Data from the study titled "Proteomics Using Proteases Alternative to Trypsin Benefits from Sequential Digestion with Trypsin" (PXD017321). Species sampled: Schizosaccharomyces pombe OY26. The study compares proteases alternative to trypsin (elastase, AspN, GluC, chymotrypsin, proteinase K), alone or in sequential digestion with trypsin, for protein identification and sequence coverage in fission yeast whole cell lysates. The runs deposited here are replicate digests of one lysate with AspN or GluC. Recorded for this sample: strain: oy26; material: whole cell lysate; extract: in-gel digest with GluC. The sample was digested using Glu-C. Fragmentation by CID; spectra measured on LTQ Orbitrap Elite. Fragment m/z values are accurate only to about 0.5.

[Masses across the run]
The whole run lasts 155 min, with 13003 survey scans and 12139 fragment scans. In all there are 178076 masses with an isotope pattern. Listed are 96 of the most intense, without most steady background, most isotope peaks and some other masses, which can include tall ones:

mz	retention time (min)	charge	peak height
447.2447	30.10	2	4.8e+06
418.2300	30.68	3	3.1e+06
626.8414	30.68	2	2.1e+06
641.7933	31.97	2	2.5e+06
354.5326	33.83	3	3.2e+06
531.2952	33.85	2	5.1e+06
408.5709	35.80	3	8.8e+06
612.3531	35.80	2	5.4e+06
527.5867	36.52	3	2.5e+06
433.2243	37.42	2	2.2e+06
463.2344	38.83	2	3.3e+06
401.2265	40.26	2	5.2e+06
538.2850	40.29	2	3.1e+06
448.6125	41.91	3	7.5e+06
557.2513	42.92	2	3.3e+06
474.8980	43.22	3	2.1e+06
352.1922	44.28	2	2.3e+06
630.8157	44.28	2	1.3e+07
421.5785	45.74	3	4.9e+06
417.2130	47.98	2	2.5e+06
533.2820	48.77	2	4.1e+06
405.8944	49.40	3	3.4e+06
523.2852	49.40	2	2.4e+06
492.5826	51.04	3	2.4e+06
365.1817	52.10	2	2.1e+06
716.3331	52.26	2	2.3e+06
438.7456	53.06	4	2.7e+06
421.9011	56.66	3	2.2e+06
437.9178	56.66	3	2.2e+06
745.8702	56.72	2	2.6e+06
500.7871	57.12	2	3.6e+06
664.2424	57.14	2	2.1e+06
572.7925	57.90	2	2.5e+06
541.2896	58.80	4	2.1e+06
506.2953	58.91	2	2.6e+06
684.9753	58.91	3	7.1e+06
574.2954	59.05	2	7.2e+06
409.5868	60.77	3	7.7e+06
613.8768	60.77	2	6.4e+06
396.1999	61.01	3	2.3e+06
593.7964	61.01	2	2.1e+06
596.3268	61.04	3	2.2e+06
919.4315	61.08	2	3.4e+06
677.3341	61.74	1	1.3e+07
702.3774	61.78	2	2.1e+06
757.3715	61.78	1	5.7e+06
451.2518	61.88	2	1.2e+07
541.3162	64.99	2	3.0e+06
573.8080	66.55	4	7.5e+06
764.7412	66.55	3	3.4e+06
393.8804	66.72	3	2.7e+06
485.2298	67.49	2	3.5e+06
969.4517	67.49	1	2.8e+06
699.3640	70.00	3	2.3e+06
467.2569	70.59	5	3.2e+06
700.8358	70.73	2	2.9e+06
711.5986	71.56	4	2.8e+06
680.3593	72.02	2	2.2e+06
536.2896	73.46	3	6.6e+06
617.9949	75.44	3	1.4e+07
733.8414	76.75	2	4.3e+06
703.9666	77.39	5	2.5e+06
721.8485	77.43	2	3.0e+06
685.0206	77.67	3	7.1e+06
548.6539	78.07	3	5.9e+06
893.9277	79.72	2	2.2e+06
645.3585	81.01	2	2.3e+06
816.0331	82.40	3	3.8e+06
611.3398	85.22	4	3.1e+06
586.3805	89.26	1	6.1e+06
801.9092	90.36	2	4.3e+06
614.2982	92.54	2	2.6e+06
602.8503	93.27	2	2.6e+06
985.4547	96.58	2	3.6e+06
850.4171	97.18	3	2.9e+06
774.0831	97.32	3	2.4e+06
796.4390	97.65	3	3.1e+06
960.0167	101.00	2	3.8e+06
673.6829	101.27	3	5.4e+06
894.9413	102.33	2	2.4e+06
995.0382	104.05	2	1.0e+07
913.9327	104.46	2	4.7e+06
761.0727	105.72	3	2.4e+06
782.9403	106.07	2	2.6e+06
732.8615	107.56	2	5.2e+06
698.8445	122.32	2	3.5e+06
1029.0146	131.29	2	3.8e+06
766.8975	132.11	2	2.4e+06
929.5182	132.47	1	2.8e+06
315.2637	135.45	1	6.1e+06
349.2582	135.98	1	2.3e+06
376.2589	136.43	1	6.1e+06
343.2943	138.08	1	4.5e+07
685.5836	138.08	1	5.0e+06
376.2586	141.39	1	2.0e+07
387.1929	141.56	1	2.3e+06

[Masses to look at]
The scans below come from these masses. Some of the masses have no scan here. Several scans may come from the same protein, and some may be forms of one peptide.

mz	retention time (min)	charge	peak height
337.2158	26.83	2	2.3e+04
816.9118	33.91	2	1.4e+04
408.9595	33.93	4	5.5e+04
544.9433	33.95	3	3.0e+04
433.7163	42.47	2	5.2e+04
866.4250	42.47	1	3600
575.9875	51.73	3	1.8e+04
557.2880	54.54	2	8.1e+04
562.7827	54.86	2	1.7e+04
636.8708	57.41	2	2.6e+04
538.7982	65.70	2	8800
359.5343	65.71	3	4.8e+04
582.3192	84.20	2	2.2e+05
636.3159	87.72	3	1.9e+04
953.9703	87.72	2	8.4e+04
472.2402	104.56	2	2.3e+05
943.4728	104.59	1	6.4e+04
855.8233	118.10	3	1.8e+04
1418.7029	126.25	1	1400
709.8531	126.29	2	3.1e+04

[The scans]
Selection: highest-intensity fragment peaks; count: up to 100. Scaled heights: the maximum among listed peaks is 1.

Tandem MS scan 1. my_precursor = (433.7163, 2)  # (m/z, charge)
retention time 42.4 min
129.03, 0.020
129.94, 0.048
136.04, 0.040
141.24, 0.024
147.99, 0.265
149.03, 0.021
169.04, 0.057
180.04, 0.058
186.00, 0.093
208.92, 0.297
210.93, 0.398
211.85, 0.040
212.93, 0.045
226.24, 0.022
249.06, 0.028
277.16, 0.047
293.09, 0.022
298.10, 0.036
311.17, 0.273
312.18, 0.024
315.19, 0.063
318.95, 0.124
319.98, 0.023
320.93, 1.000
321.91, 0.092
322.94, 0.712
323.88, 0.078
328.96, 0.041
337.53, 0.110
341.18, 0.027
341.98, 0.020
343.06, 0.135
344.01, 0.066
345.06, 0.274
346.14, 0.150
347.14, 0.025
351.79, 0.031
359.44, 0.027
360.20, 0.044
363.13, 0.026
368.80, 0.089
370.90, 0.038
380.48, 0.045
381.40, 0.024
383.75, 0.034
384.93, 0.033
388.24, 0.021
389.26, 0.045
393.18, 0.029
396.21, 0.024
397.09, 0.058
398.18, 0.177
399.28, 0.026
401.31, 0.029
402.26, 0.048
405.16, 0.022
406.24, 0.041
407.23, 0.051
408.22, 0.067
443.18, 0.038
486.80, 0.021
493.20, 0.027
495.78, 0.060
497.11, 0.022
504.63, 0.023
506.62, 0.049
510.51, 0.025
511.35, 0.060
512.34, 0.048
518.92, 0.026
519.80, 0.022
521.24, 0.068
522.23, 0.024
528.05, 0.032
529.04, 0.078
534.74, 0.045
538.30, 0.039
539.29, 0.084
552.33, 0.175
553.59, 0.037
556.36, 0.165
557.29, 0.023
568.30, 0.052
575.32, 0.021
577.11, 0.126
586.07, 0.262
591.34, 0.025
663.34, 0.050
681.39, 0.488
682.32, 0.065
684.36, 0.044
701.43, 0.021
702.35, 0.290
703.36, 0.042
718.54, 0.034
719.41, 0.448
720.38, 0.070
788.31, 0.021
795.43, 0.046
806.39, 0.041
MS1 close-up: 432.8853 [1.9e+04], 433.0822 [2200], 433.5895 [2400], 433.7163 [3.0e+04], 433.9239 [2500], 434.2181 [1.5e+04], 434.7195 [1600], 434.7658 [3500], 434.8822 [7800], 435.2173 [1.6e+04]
Candidate peptides:
  ANEKLYE - 0.95
From: Eukaryotic translation initiation factor 3 subunit C (nip1, O14164)
Matched peaks: 681.39 [y5+], 719.41 [b6+], 702.35 [b6-NH3+], 311.17 [y2+], 147.99 [y1+], 398.18 [y6++], 552.33 [y4+], 556.36 [b5+], 186.00 [b2+], 539.29 [b5-NH3+], 720.38 [b6+ 13C], 682.32 [y5+ 13C], 315.19 [b3+], 169.04 [b2-NH3+], 663.34 [y5-H2O+], 795.43 [y6+], 703.36 [b6-NH3+ 13C], 406.24 [y3-H2O+], 136.04 [imm Y], 538.30 [b5-H2O+], 443.18 [b4+], 298.10 [b3-NH3+], 557.29 [b5+ 13C], 701.43 [b6-H2O+]

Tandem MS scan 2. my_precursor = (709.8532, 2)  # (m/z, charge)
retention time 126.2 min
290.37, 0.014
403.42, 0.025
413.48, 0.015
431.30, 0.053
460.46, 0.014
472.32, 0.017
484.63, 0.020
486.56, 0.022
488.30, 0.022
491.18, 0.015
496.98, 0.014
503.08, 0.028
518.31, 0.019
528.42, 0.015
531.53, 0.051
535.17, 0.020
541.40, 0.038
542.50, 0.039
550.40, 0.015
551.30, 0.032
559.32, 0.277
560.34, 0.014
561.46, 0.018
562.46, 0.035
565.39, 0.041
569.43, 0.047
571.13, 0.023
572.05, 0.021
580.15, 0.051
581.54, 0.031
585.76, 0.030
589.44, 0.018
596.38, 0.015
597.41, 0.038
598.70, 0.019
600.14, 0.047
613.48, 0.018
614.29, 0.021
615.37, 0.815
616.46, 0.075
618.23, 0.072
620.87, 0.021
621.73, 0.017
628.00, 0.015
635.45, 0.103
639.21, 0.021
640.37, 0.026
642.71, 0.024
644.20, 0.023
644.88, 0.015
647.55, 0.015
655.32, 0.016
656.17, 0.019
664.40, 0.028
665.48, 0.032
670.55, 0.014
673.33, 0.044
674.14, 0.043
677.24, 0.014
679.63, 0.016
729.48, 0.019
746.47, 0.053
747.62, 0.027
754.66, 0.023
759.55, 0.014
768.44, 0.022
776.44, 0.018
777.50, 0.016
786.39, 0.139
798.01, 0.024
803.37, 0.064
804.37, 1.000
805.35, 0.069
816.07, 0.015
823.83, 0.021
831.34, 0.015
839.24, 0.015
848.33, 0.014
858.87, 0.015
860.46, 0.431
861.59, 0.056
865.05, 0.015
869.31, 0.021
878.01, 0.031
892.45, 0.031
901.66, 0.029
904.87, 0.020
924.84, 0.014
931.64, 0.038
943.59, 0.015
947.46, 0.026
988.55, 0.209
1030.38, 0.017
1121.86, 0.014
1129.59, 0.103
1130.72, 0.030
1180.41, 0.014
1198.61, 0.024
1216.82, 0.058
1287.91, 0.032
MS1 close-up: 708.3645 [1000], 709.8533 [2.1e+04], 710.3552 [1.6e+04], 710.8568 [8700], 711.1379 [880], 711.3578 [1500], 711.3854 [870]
Candidate peptides:
  VSPFGAGGMPDLSAL - 0.99
From: Protein wos2 (wos2, Q11118)
Matched peaks: 804.37 [b9+], 615.37 [y6+], 860.46 [y9+], 559.32 [b6+], 988.55 [y11+], 786.39 [b9-H2O+], 1129.59 [b12+], 805.35 [b9+ 13C], 803.37 [y8+], 861.59 [y9+ 13C], 431.30 [b4+], 746.47 [y7+], 673.33 [b8+], 541.40 [b6-H2O+], 931.64 [y10+], 597.41 [y6-H2O+], 1130.72 [b12+ 13C], 747.62 [y7+ 13C], 1198.61 [b13-H2O+], 488.30 [b5+], 560.34 [b6+ 13C]

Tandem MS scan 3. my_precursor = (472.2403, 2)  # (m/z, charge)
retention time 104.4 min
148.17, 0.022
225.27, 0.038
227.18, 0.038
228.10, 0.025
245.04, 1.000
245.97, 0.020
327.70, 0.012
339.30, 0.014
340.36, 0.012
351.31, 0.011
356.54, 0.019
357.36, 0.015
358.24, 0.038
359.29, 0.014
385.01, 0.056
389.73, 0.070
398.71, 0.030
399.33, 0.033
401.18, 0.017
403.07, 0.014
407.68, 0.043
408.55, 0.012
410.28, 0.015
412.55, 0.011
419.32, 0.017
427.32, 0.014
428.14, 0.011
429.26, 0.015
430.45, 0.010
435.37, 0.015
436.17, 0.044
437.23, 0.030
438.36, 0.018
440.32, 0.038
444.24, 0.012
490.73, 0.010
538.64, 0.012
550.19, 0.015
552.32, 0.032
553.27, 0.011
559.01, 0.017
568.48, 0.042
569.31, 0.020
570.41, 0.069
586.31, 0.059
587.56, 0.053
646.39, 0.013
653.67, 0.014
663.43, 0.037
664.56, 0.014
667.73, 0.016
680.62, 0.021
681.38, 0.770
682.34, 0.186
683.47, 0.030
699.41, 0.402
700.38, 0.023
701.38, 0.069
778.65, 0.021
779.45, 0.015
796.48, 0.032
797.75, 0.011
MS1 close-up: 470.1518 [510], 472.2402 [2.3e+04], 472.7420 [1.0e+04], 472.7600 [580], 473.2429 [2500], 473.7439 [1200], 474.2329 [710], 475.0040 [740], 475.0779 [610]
Candidate peptides:
  [+42.0106]-SLNTQIPE - 0.99
From: Protein wos2 (wos2, Q11118)
Matched peaks: 245.04 [y2+], 681.38 [b6-H2O+], 699.41 [b6+], 570.41 [y5-NH3+], 701.38 [y6+], 586.31 [b5+], 440.32 [b4-H2O+], 225.27 [b2-H2O+], 227.18 [y2-H2O+], 358.24 [y3+], 700.38 [b6+ 13C], 148.17 [y1+]

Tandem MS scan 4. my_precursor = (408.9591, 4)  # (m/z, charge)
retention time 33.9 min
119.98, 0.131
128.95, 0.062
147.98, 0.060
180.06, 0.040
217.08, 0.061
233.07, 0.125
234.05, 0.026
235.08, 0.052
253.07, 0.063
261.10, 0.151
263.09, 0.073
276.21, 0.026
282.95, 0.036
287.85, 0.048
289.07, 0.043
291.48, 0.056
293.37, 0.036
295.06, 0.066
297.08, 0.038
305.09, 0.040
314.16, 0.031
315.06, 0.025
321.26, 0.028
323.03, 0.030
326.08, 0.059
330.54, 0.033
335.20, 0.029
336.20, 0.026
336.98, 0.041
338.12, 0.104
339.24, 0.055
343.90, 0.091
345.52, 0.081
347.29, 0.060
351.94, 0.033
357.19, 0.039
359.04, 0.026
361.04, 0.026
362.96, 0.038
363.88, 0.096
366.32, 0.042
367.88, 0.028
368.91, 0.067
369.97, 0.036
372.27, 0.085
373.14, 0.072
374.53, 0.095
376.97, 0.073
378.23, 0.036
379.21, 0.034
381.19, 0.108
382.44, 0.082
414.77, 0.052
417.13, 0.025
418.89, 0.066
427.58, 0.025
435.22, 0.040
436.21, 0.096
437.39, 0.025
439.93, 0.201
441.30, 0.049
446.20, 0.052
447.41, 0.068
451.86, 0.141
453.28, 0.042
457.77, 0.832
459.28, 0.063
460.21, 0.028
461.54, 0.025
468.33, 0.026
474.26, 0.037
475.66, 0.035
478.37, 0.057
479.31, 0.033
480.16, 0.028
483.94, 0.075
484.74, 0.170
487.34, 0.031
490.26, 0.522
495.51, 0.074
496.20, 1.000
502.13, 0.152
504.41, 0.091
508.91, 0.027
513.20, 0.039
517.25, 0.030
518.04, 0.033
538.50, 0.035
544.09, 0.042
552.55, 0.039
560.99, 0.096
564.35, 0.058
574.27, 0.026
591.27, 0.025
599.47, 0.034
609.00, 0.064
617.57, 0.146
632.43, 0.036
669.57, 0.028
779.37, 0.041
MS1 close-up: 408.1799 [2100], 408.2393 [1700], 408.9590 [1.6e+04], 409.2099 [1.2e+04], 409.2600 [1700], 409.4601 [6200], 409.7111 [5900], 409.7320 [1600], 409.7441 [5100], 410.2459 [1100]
Candidate peptides:
  FDHLNKVSQKC[+57.0215]KE - 0.99
From: Eukaryotic translation initiation factor 3 subunit C (nip1, O14164)
Matched peaks: 496.20 [y12+++ or b12+++], 457.77 [y11+++], 439.93 [y7++], 617.57 [y10++], 119.98 [imm F], 381.19 [y6-H2O++], 560.99 [y9++], 436.21 [y3+], 374.53 [y9+++], 372.27 [a3+], 263.09 [b2+], 147.98 [y1+], 564.35 [y4+], 779.37 [y6+], 513.20 [b4+], 276.21 [y2+], 437.39 [y3+ 13C]

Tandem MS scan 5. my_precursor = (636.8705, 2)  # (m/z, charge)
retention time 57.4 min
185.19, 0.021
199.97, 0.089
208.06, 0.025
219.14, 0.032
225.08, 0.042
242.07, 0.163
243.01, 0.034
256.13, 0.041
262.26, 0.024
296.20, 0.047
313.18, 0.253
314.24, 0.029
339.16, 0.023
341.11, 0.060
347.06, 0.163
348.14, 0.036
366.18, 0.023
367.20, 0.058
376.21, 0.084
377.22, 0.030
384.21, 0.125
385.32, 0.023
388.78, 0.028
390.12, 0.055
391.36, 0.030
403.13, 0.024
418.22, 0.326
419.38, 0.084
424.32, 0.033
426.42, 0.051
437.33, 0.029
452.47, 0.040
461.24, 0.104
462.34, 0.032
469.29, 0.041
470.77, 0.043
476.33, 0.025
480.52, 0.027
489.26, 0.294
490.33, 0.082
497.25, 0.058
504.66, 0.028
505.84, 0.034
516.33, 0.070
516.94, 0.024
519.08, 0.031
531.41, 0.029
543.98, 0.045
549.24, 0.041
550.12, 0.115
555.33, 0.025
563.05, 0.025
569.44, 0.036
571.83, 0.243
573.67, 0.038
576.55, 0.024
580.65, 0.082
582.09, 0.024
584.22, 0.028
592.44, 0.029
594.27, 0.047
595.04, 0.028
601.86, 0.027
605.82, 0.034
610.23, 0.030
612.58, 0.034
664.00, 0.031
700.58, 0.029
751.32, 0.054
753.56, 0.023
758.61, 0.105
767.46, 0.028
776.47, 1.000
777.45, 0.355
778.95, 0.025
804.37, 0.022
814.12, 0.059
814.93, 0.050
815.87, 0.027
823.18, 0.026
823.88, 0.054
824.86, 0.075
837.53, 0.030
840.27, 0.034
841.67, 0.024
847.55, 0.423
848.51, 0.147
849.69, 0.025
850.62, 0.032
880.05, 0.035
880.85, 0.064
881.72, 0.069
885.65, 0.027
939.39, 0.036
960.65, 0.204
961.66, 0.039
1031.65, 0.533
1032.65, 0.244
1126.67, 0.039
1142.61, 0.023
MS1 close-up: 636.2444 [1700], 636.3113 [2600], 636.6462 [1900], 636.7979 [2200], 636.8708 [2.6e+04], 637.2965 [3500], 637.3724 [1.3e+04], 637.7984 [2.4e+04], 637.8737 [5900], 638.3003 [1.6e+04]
Candidate peptides: no peptide assigned

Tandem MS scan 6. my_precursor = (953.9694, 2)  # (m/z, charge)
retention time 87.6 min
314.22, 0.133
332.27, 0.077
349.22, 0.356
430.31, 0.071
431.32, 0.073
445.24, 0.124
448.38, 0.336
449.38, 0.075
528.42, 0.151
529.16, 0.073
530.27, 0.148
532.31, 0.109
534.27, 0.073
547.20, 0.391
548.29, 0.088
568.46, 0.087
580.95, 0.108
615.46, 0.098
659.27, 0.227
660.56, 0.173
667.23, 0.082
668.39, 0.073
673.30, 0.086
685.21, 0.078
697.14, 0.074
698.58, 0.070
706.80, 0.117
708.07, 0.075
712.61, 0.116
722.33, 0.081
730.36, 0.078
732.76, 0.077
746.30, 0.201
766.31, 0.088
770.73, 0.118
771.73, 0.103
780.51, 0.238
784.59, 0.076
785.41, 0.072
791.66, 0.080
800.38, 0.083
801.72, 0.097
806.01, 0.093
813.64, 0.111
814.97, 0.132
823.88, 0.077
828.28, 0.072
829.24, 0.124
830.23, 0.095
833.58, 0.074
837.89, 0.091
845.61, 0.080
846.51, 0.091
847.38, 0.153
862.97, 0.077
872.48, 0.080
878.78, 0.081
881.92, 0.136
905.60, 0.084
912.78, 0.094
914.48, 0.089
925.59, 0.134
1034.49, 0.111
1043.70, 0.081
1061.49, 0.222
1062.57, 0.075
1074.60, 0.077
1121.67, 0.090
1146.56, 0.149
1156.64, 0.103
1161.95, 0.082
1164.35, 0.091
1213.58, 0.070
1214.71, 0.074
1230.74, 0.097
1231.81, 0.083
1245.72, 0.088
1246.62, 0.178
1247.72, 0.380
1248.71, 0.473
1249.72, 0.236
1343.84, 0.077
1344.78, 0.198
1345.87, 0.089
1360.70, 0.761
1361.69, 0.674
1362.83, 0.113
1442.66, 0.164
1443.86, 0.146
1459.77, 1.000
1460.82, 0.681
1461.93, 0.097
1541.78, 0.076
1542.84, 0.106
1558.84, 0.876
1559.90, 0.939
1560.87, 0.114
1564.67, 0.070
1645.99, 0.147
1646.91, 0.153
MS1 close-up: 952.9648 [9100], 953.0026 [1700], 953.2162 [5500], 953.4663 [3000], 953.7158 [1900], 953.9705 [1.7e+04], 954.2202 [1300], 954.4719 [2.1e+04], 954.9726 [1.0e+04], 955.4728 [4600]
Candidate peptides:
  TIKNAMSSNNWIVVSNE - 0.99
From: Eukaryotic translation initiation factor 3 subunit C (nip1, O14164)
Matched peaks: 1459.77 [b13+], 1559.90 [b14+ 13C], 1558.84 [b14+], 1360.70 [b12+], 1460.82 [b13+ 13C], 1361.69 [b12+ 13C], 1248.71 [y11+], 547.20 [y5+], 1247.72 [b11+], 349.22 [y3+], 448.38 [y4+], 1249.72 [y11+ 13C], 659.27 [b6+], 1061.49 [b10+], 746.30 [b7+], 660.56 [y6+], 1442.66 [b13-NH3+], 1646.91 [b15+ 13C], 528.42 [b5+], 530.27 [y5-NH3+], 1645.99 [b15+], 1443.86 [b13-NH3+ 13C], 1230.74 [b11-NH3+ or y11-H2O+], 846.51 [y7+], 548.29 [y5+ 13C], 730.36 [b13++], 1343.84 [b12-NH3+], 332.27 [y3-NH3+], 1074.60 [y9+], 1541.78 [b14-NH3+], 1062.57 [b10+ 13C], 449.38 [y4+ 13C], 833.58 [b8+], 529.16 [y5-H2O+], 431.32 [y4-NH3+], 430.31 [y4-H2O+], 1564.67 [y14+]

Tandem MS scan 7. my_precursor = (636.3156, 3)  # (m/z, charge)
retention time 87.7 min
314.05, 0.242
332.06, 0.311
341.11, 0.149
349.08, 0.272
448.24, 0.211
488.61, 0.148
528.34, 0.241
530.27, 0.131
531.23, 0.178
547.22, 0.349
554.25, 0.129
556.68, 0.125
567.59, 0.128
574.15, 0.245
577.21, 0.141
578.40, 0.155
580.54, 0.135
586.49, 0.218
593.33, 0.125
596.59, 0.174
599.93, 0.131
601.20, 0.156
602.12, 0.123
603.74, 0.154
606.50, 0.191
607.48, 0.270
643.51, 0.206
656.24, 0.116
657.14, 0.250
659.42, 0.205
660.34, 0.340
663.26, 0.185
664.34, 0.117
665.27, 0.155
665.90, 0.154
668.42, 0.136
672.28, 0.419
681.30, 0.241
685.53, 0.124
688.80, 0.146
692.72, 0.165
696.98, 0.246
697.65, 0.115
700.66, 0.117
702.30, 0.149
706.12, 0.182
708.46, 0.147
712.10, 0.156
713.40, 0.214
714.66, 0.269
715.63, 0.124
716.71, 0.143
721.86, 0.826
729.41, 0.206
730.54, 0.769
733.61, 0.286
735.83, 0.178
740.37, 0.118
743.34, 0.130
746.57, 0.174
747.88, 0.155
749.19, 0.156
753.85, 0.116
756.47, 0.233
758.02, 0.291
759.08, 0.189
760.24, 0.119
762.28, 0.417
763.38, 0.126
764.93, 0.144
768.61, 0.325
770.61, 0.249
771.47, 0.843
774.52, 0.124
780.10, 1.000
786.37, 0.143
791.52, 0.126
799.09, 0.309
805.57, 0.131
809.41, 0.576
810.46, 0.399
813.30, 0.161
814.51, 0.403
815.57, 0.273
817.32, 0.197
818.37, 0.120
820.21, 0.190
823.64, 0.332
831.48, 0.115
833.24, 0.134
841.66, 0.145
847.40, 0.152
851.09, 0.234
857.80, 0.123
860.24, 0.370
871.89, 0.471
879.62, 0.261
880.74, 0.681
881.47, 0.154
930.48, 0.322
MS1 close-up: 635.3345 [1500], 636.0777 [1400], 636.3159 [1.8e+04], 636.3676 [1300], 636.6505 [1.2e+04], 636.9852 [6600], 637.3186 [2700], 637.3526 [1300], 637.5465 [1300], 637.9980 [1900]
Same neutral mass as scan 6, at another charge and at about the same time. Shared peaks include that scan's b5+, b6+, b8+, b13++, y3+, y4+, y5+ and y6+.
Candidate peptides:
  TIKNAMSSNNWIVVSNE - 0.99
From: Eukaryotic translation initiation factor 3 subunit C (nip1, O14164)
Matched peaks: 780.10 [b14++], 730.54 [b13++], 880.74 [b16++], 547.22 [y5+], 660.34 [y6+], 823.64 [b15++], 349.08 [y3+], 528.34 [b5+], 448.24 [y4+], 659.42 [b6+], 531.23 [b10++], 833.24 [b8+]

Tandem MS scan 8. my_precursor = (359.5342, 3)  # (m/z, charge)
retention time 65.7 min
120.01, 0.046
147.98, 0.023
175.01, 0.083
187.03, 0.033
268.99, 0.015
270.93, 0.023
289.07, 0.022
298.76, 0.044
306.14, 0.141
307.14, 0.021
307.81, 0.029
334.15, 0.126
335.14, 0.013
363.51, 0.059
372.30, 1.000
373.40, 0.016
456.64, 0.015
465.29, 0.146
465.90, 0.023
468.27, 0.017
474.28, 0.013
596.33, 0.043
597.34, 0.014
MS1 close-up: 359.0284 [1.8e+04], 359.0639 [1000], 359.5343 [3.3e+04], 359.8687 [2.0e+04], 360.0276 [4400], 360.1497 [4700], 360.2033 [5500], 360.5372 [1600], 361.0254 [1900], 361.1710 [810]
Candidate peptides:
  FWPRLTKE - 0.90
From: Protein wos2 (wos2, Q11118)
Matched peaks: 372.30 [y6++], 465.29 [y7++ or b7++], 306.14 [a2+], 334.15 [b2+], 147.98 [y1+]

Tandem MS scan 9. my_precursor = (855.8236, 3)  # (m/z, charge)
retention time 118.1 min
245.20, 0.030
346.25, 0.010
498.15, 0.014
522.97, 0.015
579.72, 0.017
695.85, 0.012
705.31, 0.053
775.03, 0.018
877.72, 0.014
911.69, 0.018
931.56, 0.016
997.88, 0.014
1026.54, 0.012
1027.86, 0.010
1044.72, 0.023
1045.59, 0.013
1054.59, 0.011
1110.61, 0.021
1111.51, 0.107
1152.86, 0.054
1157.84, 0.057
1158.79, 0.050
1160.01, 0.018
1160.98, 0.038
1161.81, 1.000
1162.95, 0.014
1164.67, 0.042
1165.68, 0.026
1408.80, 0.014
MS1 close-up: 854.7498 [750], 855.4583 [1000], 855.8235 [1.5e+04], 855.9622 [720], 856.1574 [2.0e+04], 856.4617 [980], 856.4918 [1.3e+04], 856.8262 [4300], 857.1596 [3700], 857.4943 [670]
Candidate peptides:
  KNVIYLTVLIPDAVDPKINLTPE - 0.90
From: Protein wos2 (wos2, Q11118)
Matched peaks: 1157.84 [b10+], 705.31 [y13++], 1158.79 [b10+ 13C], 245.20 [y2+], 1044.72 [b9+], 1110.61 [b20++], 1408.80 [y13+], 1045.59 [b9+ 13C], 346.25 [y3+]

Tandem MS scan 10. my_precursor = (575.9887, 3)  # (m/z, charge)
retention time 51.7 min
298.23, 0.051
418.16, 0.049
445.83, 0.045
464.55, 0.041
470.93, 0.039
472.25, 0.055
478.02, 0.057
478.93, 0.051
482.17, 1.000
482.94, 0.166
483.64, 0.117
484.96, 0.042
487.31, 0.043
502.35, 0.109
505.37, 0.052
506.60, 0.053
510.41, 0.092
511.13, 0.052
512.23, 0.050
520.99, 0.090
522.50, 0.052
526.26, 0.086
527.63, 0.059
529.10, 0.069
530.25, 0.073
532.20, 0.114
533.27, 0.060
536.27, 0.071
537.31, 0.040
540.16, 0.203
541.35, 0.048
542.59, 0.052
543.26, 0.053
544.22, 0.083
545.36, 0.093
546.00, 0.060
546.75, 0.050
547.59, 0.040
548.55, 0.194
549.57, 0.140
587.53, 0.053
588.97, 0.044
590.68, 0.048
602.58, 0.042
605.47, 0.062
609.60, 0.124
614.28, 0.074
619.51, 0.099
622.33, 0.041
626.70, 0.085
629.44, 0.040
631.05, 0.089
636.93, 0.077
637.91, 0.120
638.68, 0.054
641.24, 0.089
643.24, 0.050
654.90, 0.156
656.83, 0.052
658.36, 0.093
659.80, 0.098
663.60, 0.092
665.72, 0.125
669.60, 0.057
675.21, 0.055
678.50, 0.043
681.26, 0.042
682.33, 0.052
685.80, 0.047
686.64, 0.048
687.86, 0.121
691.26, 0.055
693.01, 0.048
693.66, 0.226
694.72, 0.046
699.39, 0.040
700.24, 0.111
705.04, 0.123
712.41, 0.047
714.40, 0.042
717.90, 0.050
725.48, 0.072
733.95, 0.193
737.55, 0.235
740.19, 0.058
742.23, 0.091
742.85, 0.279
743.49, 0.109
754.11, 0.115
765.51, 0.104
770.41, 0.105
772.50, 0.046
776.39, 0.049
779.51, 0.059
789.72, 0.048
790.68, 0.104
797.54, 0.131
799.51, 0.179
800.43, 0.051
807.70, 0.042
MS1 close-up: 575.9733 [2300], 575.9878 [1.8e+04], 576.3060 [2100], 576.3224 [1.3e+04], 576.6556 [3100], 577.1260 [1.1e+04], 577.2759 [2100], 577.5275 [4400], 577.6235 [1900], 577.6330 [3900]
Candidate peptides: no peptide assigned

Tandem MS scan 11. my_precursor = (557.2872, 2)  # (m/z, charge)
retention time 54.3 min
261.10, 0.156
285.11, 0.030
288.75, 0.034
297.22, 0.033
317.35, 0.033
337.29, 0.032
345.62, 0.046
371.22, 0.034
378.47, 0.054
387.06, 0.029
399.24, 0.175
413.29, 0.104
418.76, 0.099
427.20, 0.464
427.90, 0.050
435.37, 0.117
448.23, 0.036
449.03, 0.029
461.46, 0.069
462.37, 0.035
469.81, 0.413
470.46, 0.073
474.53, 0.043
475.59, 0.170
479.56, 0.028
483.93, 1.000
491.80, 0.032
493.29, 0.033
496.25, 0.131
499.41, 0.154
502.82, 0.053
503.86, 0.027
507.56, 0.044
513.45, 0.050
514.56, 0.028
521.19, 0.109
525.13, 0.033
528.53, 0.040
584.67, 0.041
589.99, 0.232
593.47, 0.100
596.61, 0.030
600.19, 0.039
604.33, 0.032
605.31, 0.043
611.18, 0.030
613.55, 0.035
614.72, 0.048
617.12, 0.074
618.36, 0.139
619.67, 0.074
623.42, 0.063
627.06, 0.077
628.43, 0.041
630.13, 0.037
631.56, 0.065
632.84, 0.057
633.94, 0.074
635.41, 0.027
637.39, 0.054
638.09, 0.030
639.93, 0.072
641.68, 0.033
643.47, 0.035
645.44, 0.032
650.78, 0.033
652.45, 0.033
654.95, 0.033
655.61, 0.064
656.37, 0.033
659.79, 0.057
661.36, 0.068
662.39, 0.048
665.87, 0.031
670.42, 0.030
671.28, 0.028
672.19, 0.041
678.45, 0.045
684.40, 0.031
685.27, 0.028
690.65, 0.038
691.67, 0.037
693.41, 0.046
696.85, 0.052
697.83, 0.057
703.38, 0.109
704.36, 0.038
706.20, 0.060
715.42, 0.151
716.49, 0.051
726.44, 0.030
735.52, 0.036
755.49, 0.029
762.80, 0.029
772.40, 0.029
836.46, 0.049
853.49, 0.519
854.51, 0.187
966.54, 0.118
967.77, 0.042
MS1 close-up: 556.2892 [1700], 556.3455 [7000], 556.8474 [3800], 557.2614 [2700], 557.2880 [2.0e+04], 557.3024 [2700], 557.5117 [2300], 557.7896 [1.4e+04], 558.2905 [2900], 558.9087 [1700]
Candidate peptides:
  AGRNPPPYIE - 0.99
From: Eukaryotic translation initiation factor 3 subunit C (nip1, O14164)
Matched peaks: 483.93 [b9++], 853.49 [b8+], 427.20 [b8++], 854.51 [b8+ 13C], 399.24 [b4+], 261.10 [y2+], 715.42 [y6+], 618.36 [y5+], 496.25 [b5+], 966.54 [b9+], 521.19 [y4+], 593.47 [b6+], 716.49 [y6+ 13C], 836.46 [b8-NH3+], 371.22 [a4+], 285.11 [b3+]

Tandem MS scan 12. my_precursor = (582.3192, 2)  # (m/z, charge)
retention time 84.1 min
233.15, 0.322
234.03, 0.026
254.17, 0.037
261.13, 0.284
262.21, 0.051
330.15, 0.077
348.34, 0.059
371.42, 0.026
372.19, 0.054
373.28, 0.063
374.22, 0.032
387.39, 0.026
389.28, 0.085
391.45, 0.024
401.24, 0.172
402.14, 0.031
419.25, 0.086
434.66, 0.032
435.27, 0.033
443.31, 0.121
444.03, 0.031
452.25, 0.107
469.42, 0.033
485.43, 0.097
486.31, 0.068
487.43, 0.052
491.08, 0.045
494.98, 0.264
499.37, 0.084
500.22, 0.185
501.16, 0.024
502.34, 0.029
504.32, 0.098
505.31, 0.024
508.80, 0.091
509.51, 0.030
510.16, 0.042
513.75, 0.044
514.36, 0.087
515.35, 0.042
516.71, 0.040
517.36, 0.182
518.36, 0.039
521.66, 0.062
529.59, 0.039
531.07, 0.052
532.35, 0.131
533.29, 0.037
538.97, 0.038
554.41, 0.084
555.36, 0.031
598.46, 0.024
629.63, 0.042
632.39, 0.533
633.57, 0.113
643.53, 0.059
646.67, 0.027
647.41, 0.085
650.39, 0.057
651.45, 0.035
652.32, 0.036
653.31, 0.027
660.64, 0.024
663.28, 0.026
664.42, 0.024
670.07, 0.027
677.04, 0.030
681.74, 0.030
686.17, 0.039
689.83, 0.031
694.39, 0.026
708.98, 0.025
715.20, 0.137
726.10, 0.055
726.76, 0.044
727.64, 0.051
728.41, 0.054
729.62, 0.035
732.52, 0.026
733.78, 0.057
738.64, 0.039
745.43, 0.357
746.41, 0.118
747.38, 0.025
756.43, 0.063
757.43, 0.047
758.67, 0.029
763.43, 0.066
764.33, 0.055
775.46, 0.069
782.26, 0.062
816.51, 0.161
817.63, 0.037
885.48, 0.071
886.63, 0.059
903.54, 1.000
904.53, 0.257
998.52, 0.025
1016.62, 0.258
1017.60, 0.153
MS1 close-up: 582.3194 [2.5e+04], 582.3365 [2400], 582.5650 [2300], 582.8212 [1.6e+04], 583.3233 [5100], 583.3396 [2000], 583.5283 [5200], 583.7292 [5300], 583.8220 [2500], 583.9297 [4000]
Candidate peptides:
  FLSALDQKLE - 0.99
From: Eukaryotic translation initiation factor 3 subunit C (nip1, O14164)
Matched peaks: 903.54 [y8+], 632.39 [y5+], 745.43 [y6+], 233.15 [a2+], 261.13 [y2+ or b2+], 1016.62 [y9+ or b9+], 904.53 [y8+ 13C], 517.36 [y4+], 401.24 [b4-H2O+], 816.51 [y7+], 532.35 [b5+], 443.31 [y8-H2O++ or b8-H2O++], 746.41 [y6+ 13C], 633.57 [y5+ 13C], 452.25 [y8++ or b8++], 504.32 [a5+], 508.80 [y9++ or b9++], 514.36 [b5-H2O+], 419.25 [b4+], 389.28 [y3+], 647.41 [b6+], 499.37 [y4-H2O+], 330.15 [b3-H2O+], 775.46 [b7+], 728.41 [y6-NH3+], 518.36 [y4+ 13C], 817.63 [y7+ 13C], 533.29 [b5+ 13C], 402.14 [b4-H2O+ 13C]

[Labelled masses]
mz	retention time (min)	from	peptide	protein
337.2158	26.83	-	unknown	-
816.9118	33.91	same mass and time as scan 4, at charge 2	FDHLNKVSQKC[+57.0215]KE	nip1
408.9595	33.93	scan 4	FDHLNKVSQKC[+57.0215]KE	nip1
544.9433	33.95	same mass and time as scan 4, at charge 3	FDHLNKVSQKC[+57.0215]KE	nip1
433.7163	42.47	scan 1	ANEKLYE	nip1
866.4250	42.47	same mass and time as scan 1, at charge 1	ANEKLYE	nip1
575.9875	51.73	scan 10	unknown	-
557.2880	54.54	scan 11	AGRNPPPYIE	nip1
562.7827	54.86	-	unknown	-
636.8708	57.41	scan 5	unknown	-
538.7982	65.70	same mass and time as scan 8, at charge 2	FWPRLTKE	wos2
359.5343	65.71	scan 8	FWPRLTKE	wos2
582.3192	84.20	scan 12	FLSALDQKLE	nip1
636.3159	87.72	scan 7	TIKNAMSSNNWIVVSNE	nip1
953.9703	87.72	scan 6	TIKNAMSSNNWIVVSNE	nip1
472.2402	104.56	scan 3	[+42.0106]-SLNTQIPE	wos2
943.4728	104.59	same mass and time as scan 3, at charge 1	[+42.0106]-SLNTQIPE	wos2
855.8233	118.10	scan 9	KNVIYLTVLIPDAVDPKINLTPE	wos2
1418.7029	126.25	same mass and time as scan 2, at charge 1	VSPFGAGGMPDLSAL	wos2
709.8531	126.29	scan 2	VSPFGAGGMPDLSAL	wos2

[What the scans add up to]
- Scans 1, 4, 6, 7, 11 and 12: 5 peptides of Eukaryotic translation initiation factor 3 subunit C (nip1, O14164). These scans cover residues 189-238 and 876-882 of its 918 residues.
- Scans 2, 3, 8 and 9: 4 peptides of Protein wos2 (wos2, Q11118). These scans cover residues 2-9, 23-45, 96-103 and 129-143 of its 186 residues.